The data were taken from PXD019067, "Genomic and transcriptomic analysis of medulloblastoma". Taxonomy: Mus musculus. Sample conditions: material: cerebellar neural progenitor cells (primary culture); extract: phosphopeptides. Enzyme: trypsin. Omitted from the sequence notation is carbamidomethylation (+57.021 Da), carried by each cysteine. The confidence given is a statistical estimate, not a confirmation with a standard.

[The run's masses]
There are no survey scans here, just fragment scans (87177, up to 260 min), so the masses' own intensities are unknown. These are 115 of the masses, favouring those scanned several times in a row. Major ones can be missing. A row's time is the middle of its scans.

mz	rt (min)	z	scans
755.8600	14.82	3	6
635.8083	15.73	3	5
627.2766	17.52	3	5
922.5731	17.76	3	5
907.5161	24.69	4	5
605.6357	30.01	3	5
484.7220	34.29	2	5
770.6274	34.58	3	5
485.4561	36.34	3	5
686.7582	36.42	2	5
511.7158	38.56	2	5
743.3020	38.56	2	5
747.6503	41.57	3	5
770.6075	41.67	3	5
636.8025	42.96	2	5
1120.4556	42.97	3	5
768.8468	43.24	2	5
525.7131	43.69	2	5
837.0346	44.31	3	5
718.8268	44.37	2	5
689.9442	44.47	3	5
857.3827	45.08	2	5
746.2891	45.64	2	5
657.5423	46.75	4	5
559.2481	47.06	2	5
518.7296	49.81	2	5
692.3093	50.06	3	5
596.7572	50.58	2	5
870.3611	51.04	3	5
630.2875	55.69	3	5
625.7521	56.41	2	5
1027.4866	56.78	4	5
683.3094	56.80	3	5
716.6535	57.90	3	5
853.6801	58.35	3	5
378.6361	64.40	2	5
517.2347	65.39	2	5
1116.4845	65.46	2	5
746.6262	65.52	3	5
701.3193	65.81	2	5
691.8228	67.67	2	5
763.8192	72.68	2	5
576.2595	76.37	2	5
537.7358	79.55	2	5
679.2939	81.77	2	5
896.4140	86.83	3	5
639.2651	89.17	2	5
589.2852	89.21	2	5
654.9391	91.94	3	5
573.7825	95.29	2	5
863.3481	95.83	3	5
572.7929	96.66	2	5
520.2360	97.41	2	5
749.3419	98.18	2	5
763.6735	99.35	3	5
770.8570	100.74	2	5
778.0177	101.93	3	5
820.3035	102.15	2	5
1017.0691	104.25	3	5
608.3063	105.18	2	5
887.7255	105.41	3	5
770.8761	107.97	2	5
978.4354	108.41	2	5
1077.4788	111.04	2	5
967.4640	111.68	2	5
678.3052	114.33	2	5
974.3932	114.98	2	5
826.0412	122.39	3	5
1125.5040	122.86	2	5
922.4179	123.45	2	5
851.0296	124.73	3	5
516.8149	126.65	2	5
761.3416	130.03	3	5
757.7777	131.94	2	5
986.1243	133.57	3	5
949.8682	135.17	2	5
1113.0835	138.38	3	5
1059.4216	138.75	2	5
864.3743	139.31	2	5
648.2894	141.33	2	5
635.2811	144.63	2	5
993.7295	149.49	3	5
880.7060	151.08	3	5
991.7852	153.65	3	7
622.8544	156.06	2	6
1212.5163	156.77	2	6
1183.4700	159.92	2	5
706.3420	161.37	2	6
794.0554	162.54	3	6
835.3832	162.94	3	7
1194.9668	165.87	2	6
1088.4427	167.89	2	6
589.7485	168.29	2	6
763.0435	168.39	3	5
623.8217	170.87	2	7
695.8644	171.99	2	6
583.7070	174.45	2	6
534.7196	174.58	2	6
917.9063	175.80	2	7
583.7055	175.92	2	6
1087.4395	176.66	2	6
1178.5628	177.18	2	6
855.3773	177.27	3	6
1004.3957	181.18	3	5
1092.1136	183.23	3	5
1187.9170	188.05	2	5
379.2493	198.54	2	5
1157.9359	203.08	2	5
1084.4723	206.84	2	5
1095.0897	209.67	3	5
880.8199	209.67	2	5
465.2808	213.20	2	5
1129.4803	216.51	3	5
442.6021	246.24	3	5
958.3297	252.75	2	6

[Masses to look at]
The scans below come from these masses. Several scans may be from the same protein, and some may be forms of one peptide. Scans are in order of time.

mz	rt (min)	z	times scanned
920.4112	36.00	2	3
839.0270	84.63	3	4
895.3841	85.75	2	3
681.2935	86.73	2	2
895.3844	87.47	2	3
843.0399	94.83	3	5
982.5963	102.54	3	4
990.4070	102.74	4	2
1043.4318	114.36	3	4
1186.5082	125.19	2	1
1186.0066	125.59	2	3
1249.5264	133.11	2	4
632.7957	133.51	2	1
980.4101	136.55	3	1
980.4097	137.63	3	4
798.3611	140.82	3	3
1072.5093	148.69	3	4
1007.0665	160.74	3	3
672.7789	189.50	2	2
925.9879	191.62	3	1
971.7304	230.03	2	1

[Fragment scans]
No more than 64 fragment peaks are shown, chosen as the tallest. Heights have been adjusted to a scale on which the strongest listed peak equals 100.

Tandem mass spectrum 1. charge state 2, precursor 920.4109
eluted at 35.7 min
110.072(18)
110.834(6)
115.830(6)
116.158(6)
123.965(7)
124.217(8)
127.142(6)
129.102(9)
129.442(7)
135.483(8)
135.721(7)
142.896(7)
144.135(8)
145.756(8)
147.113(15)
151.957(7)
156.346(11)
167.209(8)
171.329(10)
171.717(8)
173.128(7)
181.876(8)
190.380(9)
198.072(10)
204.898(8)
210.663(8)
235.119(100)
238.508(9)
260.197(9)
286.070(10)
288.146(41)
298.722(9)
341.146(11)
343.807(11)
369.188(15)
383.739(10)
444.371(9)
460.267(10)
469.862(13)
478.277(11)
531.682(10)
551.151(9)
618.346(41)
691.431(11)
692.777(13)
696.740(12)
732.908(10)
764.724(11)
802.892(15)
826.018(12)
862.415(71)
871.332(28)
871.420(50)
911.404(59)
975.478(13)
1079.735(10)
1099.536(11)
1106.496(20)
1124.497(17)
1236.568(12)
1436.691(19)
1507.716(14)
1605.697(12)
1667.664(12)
Assignments: 147.113 is y1 +K, 260.197 is y2 +I, 618.346 is y6, 1605.697 is y17, 235.119 is b2 +HP, 129.102 is y1-H2O, 975.478 is y11-H3PO4, 1236.568 is y14-H3PO4, 1436.691 is y16-H3PO4, 1507.716 is y17-H3PO4, 802.892 is y18-H3PO4^2, 288.146 is b3-H2O, 1124.497 is b13-H3PO4, 871.420 is precursor-H3PO4^2, 110.072 is H immonium
Likeliest peptide: HPASLSSSGSSGS[+79.9663]PSSSIK (favoured, 65%) or HPASLSSSGSS[+79.9663]GSPSSSIK (outside chance, 15%) or HPASLSSSGS[+79.9663]SGSPSSSIK (outside chance, 10%)
The peaks do not settle the modification site.

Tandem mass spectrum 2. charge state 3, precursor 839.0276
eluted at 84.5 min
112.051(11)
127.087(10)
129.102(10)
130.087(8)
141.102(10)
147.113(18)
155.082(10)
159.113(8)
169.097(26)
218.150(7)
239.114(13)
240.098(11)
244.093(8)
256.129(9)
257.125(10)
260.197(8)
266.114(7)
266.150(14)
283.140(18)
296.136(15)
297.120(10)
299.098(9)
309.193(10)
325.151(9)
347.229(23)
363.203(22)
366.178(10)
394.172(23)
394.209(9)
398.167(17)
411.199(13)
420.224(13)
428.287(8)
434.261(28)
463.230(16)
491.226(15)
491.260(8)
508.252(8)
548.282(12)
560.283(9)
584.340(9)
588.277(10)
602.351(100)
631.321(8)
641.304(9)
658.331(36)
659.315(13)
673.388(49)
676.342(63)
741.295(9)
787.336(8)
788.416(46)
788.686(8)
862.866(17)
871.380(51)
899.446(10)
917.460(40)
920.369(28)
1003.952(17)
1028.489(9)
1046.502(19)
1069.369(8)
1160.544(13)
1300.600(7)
Assignments: 147.113 is y1 +K, 260.197 is y2 +L, 347.229 is y3 +S, 434.261 is y4 +S, 602.351 is y6 +PA, 673.388 is y7 +A, 788.416 is y8 +D, 917.460 is y9 +E, 1046.502 is y10 +E, 1160.544 is y11 +N, 920.369 is y17^2, 257.125 is b2 +QQ, 411.199 is b4 +GP, 508.252 is b5 +P, 676.342 is b7 +PA, 129.102 is y1-H2O, 130.087 is y1-NH3, 584.340 is y6-H2O, 899.446 is y9-H2O, 1028.489 is y10-H2O, 787.336 is y15-H3PO4^2, 871.380 is y17-H3PO4^2, 1003.952 is y20-H3PO4^2, 239.114 is b2-H2O, 240.098 is b2-NH3, 296.136 is b3-H2O, 297.120 is b3-NH3, 394.172 is b4-NH3, 491.226 is b5-NH3, 588.277 is b6-NH3, 658.331 is b7-H2O, 659.315 is b7-NH3, 127.087 is GP-CO internal, 141.102 is PA-CO internal, 155.082 is GP internal, 169.097 is PA internal, 244.093 is NE internal, 256.129 is PAS internal, 266.150 is PPA internal, 283.140 is QGP internal, 363.203 is PPPA internal, 398.167 is PAND internal, 548.282 is PPAPAN internal
Likeliest peptide: QQGPPPAPANDS[+79.9663]DNEEDAPASSLK (secure, 99%)

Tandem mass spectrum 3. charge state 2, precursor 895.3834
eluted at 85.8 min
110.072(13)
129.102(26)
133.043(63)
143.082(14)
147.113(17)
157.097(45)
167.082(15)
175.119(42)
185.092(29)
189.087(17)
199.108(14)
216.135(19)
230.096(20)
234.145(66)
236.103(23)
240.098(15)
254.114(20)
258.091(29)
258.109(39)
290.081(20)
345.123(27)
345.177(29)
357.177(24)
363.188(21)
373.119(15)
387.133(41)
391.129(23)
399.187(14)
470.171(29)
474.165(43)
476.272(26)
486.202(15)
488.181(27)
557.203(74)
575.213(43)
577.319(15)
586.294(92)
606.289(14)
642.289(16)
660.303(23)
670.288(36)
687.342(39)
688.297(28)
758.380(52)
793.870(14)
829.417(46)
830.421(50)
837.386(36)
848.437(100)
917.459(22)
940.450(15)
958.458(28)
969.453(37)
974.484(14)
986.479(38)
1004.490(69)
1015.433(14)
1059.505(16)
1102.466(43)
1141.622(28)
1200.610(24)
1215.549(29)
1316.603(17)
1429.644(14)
Assignments: 147.113 is y1 +K, 234.145 is y2 +S, 363.188 is y3 +E, 476.272 is y4 +L, 577.319 is y5 +T, 848.437 is y8 +PSS, 1015.433 is y9 +S[+79.9663], 1102.466 is y10 +S, 1215.549 is y11 +I, 1316.603 is y12 +T, 185.092 is b2 +SP, 345.123 is b3 +C, 474.165 is b4 +E, 575.213 is b5 +T, 688.297 is b6 +I, 129.102 is y1-H2O, 216.135 is y2-H2O, 345.177 is y3-H2O, 830.421 is y8-H2O, 917.459 is y9-H3PO4, 1004.490 is y10-H3PO4, 167.082 is b2-H2O, 557.203 is b5-H2O, 670.288 is b6-H2O, 157.097 is a2, 660.303 is a6, 189.087 is ST internal, 230.096 is PC-CO internal, 258.091 is PC internal, 290.081 is CE internal, 373.119 is CET-H2O internal, 387.133 is PCE internal, 391.129 is CET internal, 488.181 is PCET internal, 133.043 is C(cam) immonium
Likeliest peptide: SPCETISS[+79.9663]PSSTLESK (probable, 95%)

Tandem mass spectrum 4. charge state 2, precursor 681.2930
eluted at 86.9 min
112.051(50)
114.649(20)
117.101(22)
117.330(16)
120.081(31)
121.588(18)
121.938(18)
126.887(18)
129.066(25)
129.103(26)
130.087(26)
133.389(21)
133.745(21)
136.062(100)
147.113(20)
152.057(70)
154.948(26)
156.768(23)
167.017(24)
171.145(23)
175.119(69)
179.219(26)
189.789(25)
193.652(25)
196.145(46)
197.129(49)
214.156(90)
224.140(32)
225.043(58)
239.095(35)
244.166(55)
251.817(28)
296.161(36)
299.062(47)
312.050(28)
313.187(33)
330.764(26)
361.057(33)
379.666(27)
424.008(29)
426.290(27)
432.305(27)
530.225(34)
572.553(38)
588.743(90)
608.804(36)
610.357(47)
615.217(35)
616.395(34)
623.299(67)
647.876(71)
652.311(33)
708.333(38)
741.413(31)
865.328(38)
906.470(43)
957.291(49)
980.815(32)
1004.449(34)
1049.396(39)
Assignments: 147.113 is y1 +K, 244.166 is y2 +P, 708.333 is y6, 1049.396 is y9 +SSS[+79.9663], 313.187 is b3 +QIA, 129.103 is y1-H2O, 130.087 is y1-NH3, 610.357 is y6-H3PO4, 224.140 is b2-H2O, 296.161 is b3-NH3, 214.156 is a2
Likeliest peptide: QIASSS[+79.9663]PSLS[+79.9663]PK (uncertain, 40%) or QIAS[+79.9663]SSPSLS[+79.9663]PK (outside chance, 35%) or QIASS[+79.9663]SPSLS[+79.9663]PK (outside chance, 10%)
The peaks do not settle the modification site.

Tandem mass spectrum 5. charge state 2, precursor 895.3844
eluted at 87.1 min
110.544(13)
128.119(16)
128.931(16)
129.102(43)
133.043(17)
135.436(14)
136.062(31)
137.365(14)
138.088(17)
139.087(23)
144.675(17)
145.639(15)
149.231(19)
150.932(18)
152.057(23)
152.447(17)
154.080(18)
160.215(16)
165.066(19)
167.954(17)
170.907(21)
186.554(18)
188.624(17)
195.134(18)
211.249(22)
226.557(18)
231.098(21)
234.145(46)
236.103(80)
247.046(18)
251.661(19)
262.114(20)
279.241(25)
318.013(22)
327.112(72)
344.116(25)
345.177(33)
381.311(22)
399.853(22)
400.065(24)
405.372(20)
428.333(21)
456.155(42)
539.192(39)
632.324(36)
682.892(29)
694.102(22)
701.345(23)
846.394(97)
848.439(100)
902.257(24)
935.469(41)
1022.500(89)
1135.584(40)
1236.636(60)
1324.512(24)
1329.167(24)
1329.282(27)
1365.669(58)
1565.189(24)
Assignments: 234.145 is y2 +SK, 848.439 is y8, 935.469 is y9 +S, 1022.500 is y10 +S, 1135.584 is y11 +I, 1236.636 is y12 +T, 1365.669 is y13 +E, 129.102 is y1-H2O, 345.177 is y3-H2O, 247.046 is b2-H2O, 327.112 is b3-H3PO4, 456.155 is b4-H3PO4, 846.394 is precursor-H3PO4^2, 133.043 is C(cam) immonium
Likeliest peptide: S[+79.9663]PCETISSPSSTLESK (probable, 90%)

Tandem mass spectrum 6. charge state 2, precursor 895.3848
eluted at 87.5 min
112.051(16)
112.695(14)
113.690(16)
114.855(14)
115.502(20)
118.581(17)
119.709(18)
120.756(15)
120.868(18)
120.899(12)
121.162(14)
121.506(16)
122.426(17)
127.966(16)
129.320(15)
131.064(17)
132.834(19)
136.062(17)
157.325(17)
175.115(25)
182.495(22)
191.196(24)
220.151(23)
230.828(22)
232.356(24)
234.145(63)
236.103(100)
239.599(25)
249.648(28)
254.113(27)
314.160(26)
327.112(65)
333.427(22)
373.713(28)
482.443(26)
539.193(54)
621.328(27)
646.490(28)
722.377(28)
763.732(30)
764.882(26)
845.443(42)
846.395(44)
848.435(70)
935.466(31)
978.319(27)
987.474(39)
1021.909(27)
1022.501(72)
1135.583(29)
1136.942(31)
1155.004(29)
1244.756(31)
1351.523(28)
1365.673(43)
The same precursor as scan 5 and at about the same time. Recurring here: that scan's y2, y8, y9, y10, y11 and y13.
Assignments: 234.145 is y2 +SK, 848.435 is y8, 935.466 is y9 +S, 1022.501 is y10 +S, 1135.583 is y11 +I, 1365.673 is y13 +ET, 327.112 is b3-H3PO4, 846.395 is precursor-H3PO4^2
Likeliest peptide: S[+79.9663]PCETISSPSSTLESK (probable, 90%)

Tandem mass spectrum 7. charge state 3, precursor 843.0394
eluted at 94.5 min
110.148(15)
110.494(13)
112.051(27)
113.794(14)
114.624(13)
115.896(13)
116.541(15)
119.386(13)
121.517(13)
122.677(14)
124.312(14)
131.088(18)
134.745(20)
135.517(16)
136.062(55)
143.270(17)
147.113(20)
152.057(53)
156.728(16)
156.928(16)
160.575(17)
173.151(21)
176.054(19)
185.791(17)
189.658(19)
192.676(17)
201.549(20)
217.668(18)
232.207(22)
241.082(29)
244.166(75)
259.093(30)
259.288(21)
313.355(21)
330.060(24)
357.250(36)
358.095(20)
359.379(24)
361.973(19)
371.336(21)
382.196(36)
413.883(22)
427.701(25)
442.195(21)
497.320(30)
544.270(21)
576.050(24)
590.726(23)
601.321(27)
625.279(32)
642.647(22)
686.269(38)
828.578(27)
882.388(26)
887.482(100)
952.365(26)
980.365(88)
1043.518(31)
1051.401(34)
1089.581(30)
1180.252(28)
Assignments: 147.113 is y1 +K, 244.166 is y2 +P, 357.250 is y3 +L, 887.482 is y9, 1089.581 is y11 +TT, 980.365 is b8, 1051.401 is b9 +A, 590.726 is b10^2 +E, 686.269 is b6-H3PO4, 882.388 is b8-H3PO4, 952.365 is a8
Likeliest peptide: RADNCS[+79.9663]PVAEEETTGSAESVLPK (probable, 90%)

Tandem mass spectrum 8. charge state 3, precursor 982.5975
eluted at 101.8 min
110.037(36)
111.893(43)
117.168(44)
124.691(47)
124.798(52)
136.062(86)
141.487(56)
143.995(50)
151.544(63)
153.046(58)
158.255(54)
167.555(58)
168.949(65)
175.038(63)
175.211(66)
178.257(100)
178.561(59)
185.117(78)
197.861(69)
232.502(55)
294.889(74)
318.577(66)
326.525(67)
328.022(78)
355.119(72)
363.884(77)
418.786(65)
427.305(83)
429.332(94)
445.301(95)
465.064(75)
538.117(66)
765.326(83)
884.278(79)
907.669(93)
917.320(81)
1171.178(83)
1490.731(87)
Assignments: none made
Likeliest peptide: no confident match

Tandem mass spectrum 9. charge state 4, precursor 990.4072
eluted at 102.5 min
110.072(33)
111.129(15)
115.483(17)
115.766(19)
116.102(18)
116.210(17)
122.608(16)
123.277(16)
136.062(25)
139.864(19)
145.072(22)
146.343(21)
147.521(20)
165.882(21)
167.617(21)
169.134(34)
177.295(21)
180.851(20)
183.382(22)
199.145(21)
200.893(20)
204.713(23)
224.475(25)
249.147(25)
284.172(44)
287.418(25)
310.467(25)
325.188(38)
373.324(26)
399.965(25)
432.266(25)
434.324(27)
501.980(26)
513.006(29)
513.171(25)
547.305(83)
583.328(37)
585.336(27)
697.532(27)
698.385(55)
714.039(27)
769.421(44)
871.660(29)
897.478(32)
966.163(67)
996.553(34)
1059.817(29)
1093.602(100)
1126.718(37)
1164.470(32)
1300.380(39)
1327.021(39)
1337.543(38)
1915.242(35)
Assignments: 284.172 is y2 +HK, 698.385 is y6, 769.421 is y7 +A, 897.478 is y8 +Q, 996.553 is y9 +V, 1093.602 is y10 +P, 547.305 is y10^2, 325.188 is PVQ internal, 110.072 is H immonium
Likeliest peptide: ENPCSDKT[+79.9663]PEEHGLYDGS[+79.9663]TDEESGAPVQAAETLHK (outside chance, 10%) or ENPCSDKT[+79.9663]PEEHGLYDGSTDEES[+79.9663]GAPVQAAETLHK (outside chance, 10%) or ENPCS[+79.9663]DKT[+79.9663]PEEHGLYDGSTDEESGAPVQAAETLHK (outside chance, 10%) or ENPCSDKT[+79.9663]PEEHGLY[+79.9663]DGSTDEESGAPVQAAETLHK (outside chance, 5%)
The peaks do not settle the modification site.

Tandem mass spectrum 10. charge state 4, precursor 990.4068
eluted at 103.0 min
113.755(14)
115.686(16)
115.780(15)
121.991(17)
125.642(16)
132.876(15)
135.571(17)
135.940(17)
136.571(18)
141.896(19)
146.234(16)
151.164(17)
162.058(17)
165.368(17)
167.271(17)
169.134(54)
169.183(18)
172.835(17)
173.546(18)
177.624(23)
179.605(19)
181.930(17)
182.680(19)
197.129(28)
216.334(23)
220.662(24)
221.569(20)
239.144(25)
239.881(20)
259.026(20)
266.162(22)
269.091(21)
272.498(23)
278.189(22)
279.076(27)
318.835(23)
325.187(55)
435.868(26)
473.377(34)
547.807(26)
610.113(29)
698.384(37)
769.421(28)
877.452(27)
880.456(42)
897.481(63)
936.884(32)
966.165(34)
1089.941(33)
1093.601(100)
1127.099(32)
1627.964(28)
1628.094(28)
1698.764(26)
Assignments: 698.384 is y6, 769.421 is y7 +A, 897.481 is y8 +Q, 1093.601 is y10 +PV, 266.162 is y2-H2O, 880.456 is y8-NH3
Likeliest peptide: ENPCSDKT[+79.9663]PEEHGLYDGSTDEES[+79.9663]GAPVQAAETLHK (outside chance, 10%) or ENPCSDKT[+79.9663]PEEHGLYDGS[+79.9663]TDEESGAPVQAAETLHK (outside chance, 10%) or ENPCS[+79.9663]DKT[+79.9663]PEEHGLYDGSTDEESGAPVQAAETLHK (outside chance, 10%)
The peaks do not settle the modification site.

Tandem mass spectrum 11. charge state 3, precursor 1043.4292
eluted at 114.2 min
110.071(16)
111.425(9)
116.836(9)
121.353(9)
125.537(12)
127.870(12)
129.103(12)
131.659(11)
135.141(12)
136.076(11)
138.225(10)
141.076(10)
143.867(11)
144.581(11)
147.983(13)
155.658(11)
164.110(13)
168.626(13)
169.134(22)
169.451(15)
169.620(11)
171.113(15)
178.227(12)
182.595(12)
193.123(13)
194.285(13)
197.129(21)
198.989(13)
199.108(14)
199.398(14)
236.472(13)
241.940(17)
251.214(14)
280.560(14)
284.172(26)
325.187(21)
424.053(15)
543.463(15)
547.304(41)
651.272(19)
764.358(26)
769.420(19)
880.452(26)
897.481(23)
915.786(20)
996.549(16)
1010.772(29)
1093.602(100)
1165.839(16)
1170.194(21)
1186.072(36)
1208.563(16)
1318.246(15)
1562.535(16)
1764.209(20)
Assignments: 284.172 is y2 +HK, 769.420 is y7, 897.481 is y8 +Q, 996.549 is y9 +V, 1093.602 is y10 +P, 547.304 is y10^2, 199.108 is b2 +TP, 651.272 is b6, 764.358 is b7 +L, 129.103 is y1-H2O, 880.452 is y8-NH3, 171.113 is a2, 1010.772 is precursor-H3PO4^3, 325.187 is PVQ internal, 110.071 is H immonium, 136.076 is Y immonium
Likeliest peptide: TPEEHGLYDGS[+79.9663]TDEES[+79.9663]GAPVQAAETLHK (outside chance, 35%) or TPEEHGLYDGST[+79.9663]DEES[+79.9663]GAPVQAAETLHK (outside chance, 15%) or TPEEHGLYDGS[+79.9663]T[+79.9663]DEESGAPVQAAETLHK (outside chance, 15%) or TPEEHGLY[+79.9663]DGSTDEES[+79.9663]GAPVQAAETLHK (outside chance, 10%)
The peaks do not settle the modification site.

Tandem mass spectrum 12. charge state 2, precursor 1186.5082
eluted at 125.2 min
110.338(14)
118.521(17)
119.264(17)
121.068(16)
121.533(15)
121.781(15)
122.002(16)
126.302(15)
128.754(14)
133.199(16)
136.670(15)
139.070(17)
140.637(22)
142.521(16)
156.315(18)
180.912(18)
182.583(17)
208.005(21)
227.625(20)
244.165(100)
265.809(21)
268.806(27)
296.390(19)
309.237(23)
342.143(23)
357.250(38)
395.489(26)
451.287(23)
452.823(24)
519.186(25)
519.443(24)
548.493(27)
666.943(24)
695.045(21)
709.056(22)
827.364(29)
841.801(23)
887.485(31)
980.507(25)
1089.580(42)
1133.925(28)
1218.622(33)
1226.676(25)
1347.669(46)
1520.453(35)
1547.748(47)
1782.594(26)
Assignments: 244.165 is y2 +PK, 357.250 is y3 +L, 887.485 is y9, 1089.580 is y11 +TT, 1218.622 is y12 +E, 1347.669 is y13 +E, 1547.748 is y15 +AE
Likeliest peptide: ADNCS[+79.9663]PVAEEETTGSAESVLPK isolated at M+1 (probable, 90%)

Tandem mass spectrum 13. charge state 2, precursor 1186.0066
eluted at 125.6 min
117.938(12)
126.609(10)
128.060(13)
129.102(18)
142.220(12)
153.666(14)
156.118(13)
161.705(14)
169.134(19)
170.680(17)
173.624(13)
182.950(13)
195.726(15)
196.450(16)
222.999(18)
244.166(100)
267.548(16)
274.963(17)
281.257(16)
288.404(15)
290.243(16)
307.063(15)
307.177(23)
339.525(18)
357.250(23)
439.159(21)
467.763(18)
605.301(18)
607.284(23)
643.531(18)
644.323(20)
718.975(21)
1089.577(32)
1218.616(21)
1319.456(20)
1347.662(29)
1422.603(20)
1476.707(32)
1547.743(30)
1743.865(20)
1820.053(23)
Against scan 7, the neutral mass is about 156.10 Da lighter. The peaks in common include that scan's y2, y3 and y11.
Assignments: 244.166 is y2 +PK, 357.250 is y3 +L, 1089.577 is y11, 1218.616 is y12 +E, 1347.662 is y13 +E, 1476.707 is y14 +E, 1547.743 is y15 +A, 1743.865 is y17 +PV, 129.102 is y1-H2O
Likeliest peptide: ADNCS[+79.9663]PVAEEETTGSAESVLPK (probable, 90%)

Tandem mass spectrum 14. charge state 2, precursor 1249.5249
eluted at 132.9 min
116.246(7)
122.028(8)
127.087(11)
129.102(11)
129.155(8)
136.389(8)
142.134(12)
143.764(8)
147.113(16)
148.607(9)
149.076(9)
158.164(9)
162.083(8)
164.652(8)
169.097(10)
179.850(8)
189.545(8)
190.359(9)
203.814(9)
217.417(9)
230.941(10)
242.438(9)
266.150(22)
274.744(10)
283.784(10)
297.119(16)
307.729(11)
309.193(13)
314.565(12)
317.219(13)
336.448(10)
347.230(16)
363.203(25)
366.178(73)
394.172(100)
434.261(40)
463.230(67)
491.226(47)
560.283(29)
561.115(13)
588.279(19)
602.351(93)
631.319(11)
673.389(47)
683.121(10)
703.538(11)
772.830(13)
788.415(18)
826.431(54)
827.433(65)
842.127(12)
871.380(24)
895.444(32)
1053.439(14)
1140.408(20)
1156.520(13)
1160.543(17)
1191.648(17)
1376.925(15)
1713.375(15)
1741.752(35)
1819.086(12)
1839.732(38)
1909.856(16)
Against scan 2, the neutral mass is about 17.03 Da lighter. The peaks in common include scan 2's y1, y3, y4, y6, y7, y8 and y11. Moved by the same mass: scan 2's b4 to 394.172, b5 to 491.226.
Assignments: 147.113 is y1 +K, 347.230 is y3 +SL, 434.261 is y4 +S, 602.351 is y6 +PA, 673.389 is y7 +A, 788.415 is y8 +D, 1160.543 is y11 +NEE, 1839.732 is y17, 297.119 is b3 +[-17.0265]-QQG, 394.172 is b4 +P, 491.226 is b5 +P, 588.279 is b6 +P, 129.102 is y1-H2O, 1741.752 is y17-H3PO4, 871.380 is y17-H3PO4^2, 1909.856 is y19-H3PO4, 366.178 is a4, 463.230 is a5, 560.283 is a6, 169.097 is PA internal, 266.150 is PPA internal, 363.203 is PPPA internal
Likeliest peptide: [-17.0265]-QQGPPPAPANDS[+79.9663]DNEEDAPASSLK (secure, 99%)

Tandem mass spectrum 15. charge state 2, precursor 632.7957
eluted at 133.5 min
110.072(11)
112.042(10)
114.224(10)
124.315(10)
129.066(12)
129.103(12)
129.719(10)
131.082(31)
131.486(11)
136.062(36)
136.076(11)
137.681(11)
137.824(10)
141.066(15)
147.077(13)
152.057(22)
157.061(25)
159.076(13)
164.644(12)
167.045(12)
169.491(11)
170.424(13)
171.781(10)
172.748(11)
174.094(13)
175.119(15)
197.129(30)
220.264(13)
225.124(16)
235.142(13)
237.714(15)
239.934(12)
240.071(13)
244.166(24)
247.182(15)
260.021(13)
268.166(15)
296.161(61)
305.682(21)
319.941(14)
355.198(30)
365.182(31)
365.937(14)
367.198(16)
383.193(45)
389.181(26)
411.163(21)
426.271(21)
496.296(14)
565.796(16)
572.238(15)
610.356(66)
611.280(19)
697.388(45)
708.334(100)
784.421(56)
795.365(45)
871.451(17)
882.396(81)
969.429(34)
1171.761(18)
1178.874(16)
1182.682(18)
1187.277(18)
Assignments: 244.166 is y2 +PK, 411.163 is y3 +S[+79.9663], 611.280 is y5 +SL, 708.334 is y6 +P, 795.365 is y7 +S, 882.396 is y8 +S, 969.429 is y9 +S, 225.124 is b2 +[-17.0265]-QI, 296.161 is b3 +A, 383.193 is b4 +S, 129.103 is y1-H2O, 426.271 is y4-H3PO4, 610.356 is y6-H3PO4, 305.682 is y6-H3PO4^2, 697.388 is y7-H3PO4, 389.181 is y7-H2O^2, 784.421 is y8-H3PO4, 871.451 is y9-H3PO4, 365.182 is b4-H2O, 197.129 is a2, 268.166 is a3, 355.198 is a4, 131.082 is AS-CO internal, 141.066 is AS-H2O internal, 159.076 is AS internal
Likeliest peptide: [-17.0265]-QIASSSPSLS[+79.9663]PK (secure, 99%)

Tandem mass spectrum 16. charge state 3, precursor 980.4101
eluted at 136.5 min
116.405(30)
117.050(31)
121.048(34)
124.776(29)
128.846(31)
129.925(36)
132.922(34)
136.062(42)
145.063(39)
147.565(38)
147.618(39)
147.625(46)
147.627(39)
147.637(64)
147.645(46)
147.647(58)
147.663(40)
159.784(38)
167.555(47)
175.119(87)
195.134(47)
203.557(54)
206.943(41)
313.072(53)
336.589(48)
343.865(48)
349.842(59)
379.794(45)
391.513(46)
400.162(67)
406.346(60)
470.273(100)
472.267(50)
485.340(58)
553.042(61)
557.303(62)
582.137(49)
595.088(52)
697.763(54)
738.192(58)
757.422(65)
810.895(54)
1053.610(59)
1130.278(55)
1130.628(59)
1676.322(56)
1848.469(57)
Assignments: 175.119 is y1 +R, 470.273 is y4 +PTP, 557.303 is y5 +S, 757.422 is y7 +SI, 400.162 is b3 +DHF
Likeliest peptide: DHFPIEEAEEEDTSS[+79.9663]QEESISPTPR (outside chance, 30%) or DHFPIEEAEEEDTS[+79.9663]SQEESISPTPR (outside chance, 20%) or DHFPIEEAEEEDT[+79.9663]SSQEESISPTPR (outside chance, 10%)
The peaks do not settle the modification site.

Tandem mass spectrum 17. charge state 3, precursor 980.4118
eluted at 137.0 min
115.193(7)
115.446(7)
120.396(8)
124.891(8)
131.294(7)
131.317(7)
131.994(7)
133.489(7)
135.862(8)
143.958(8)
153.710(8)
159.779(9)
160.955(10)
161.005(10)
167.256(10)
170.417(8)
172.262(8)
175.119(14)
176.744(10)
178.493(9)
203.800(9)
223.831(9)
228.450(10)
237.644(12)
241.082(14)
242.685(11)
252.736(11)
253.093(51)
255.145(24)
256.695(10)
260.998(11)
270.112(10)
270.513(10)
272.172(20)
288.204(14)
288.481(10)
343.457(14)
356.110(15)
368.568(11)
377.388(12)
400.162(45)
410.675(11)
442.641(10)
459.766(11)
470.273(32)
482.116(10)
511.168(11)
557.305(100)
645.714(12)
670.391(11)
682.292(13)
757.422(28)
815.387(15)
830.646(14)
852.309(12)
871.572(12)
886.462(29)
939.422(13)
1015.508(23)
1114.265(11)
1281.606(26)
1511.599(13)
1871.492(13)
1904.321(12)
Assignments: 175.119 is y1 +R, 272.172 is y2 +P, 470.273 is y4 +PT, 557.305 is y5 +S, 670.391 is y6 +I, 757.422 is y7 +S, 886.462 is y8 +E, 1015.508 is y9 +E, 253.093 is b2 +DH, 400.162 is b3 +F, 939.422 is b8, 255.145 is y2-NH3
Likeliest peptide: DHFPIEEAEEEDTS[+79.9663]SQEESISPTPR (outside chance, 35%) or DHFPIEEAEEEDTSS[+79.9663]QEESISPTPR (outside chance, 30%) or DHFPIEEAEEEDT[+79.9663]SSQEESISPTPR (outside chance, 20%)
The peaks do not settle the modification site.

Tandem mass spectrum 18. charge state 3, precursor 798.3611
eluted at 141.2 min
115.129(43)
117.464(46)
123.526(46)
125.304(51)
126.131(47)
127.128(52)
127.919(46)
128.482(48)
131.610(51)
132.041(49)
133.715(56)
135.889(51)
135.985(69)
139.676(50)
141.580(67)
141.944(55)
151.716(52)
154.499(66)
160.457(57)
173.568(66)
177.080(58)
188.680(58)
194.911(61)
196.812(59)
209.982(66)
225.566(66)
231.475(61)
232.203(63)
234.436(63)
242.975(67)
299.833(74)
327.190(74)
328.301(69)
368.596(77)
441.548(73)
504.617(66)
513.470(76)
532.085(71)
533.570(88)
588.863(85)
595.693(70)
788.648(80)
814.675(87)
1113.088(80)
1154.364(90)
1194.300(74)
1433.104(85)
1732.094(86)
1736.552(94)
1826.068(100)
Assignments: none made
Likeliest peptide: no peptide assigned

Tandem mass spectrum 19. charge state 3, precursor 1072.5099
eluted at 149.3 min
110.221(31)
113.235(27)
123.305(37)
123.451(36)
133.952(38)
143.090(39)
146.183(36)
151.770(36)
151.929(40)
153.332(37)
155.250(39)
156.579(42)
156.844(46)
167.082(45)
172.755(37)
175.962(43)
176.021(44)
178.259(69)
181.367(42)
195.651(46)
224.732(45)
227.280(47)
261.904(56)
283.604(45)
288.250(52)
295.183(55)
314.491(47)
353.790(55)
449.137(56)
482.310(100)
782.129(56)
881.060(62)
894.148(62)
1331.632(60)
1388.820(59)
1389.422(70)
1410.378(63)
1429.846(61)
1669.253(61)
Assignments: none made
Likeliest peptide: no peptide assigned

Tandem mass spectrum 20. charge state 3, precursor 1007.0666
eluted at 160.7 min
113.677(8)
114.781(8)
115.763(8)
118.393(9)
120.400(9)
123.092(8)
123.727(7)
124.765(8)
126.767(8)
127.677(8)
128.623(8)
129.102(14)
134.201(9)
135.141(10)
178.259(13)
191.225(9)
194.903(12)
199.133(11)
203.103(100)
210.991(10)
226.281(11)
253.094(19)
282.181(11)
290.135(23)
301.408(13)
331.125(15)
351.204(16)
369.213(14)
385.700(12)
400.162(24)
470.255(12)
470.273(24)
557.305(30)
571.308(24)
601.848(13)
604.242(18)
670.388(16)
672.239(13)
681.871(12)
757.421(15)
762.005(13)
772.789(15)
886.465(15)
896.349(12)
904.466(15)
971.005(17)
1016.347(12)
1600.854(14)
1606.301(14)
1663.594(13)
Assignments: 470.273 is y4, 557.305 is y5 +S, 670.388 is y6 +I, 757.421 is y7 +S, 886.465 is y8 +E, 253.094 is b2 +DH, 400.162 is b3 +F
Likeliest peptide: DHFPIEEAEEEDTS[+79.9663]S[+79.9663]QEESISPTPR (uncertain, 45%) or DHFPIEEAEEEDT[+79.9663]SS[+79.9663]QEESISPTPR (outside chance, 25%) or DHFPIEEAEEEDT[+79.9663]S[+79.9663]SQEESISPTPR (outside chance, 20%)
The peaks do not settle the modification site.

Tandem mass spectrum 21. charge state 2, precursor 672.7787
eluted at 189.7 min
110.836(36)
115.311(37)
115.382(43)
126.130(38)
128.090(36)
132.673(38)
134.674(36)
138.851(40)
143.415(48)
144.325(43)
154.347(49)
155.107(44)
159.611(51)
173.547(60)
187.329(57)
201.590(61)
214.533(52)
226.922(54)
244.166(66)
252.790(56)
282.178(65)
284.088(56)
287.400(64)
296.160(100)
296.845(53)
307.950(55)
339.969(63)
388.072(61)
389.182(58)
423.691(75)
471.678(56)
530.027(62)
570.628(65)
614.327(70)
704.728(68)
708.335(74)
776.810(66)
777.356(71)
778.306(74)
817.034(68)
Relative to scan 15, the neutral mass is about 79.97 Da heavier. Recurring here: scan 15's b3, y2 and y6.
Assignments: 244.166 is y2 +PK, 708.335 is y6, 296.160 is b3 +[-17.0265]-QIA, 777.356 is y7-H3PO4, 389.182 is y7-H3PO4^2
Likeliest peptide: [-17.0265]-QIASSS[+79.9663]PSLS[+79.9663]PK (favoured, 80%)

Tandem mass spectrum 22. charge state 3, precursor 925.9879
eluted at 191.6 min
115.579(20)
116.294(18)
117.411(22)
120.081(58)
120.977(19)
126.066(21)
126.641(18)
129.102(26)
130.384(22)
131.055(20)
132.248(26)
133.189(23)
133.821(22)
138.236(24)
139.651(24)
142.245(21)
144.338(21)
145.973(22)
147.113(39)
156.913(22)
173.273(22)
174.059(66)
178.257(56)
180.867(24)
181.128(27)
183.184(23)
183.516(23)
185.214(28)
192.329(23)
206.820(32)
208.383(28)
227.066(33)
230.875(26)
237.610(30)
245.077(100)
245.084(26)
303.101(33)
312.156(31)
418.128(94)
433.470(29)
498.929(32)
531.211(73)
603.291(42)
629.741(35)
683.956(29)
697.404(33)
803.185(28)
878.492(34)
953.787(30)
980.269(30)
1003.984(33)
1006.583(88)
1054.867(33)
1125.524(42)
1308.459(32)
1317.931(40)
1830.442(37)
Assignments: none made
Likeliest peptide: unassigned

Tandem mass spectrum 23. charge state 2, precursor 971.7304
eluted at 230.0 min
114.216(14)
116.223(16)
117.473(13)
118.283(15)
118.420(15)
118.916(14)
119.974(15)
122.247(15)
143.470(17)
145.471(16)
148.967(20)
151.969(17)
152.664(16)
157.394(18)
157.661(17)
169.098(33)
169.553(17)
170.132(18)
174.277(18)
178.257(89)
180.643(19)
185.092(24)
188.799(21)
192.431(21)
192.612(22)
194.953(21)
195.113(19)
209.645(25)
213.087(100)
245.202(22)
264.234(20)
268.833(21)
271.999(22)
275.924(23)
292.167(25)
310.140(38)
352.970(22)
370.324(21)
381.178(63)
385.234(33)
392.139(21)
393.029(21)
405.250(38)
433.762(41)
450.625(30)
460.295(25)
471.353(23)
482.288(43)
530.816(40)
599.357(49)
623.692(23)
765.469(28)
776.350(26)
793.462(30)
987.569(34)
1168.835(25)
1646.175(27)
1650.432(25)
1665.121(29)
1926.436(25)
Assignments: none made
Likeliest peptide: unassigned

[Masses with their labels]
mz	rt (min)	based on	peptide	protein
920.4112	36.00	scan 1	HPASLSSSGSSGS[+79.9663]PSSSIK (site uncertain)	Tanc1
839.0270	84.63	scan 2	QQGPPPAPANDS[+79.9663]DNEEDAPASSLK	Tanc1
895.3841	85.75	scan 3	SPCETISS[+79.9663]PSSTLESK	Tanc1
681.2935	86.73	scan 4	QIASSS[+79.9663]PSLS[+79.9663]PK (only a guess)	Tanc1, if the peptide is right
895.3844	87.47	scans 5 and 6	S[+79.9663]PCETISSPSSTLESK	Tanc1
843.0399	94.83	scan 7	RADNCS[+79.9663]PVAEEETTGSAESVLPK	Tanc1
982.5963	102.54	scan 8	not assigned	-
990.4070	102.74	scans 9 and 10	ENPCSDKT[+79.9663]PEEHGLYDGS[+79.9663]TDEESGAPVQAAETLHK (only a guess)	Xrcc4, if the peptide is right
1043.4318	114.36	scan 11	TPEEHGLYDGS[+79.9663]TDEES[+79.9663]GAPVQAAETLHK (only a guess)	Xrcc4, if the peptide is right
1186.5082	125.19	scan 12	ADNCS[+79.9663]PVAEEETTGSAESVLPK isolated at M+1	Tanc1
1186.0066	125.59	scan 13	ADNCS[+79.9663]PVAEEETTGSAESVLPK	Tanc1
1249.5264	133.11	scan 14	[-17.0265]-QQGPPPAPANDS[+79.9663]DNEEDAPASSLK	Tanc1
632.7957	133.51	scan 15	[-17.0265]-QIASSSPSLS[+79.9663]PK	Tanc1
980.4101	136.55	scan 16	DHFPIEEAEEEDTSS[+79.9663]QEESISPTPR (only a guess)	Tanc1, if the peptide is right
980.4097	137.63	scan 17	DHFPIEEAEEEDTS[+79.9663]SQEESISPTPR (site uncertain)	Tanc1
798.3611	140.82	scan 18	not assigned	-
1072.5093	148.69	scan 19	not assigned	-
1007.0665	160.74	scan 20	DHFPIEEAEEEDTS[+79.9663]S[+79.9663]QEESISPTPR (site uncertain)	Tanc1
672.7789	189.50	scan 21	[-17.0265]-QIASSS[+79.9663]PSLS[+79.9663]PK (uncertain)	Tanc1, if the peptide is right
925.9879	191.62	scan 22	not assigned	-
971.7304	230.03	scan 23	not assigned	-

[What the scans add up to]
- Scans 1, 2, 3, 5, 6, 7, 12, 13, 14, 15, 17 and 20: 7 peptides of Protein TANC1 (Tanc1, Q0VGY8). These scans cover residues 204-219, 262-284, 436-447, 1425-1473 and 1653-1671 of its 1856 residues. Scans 4, 16 and 21 may belong here too.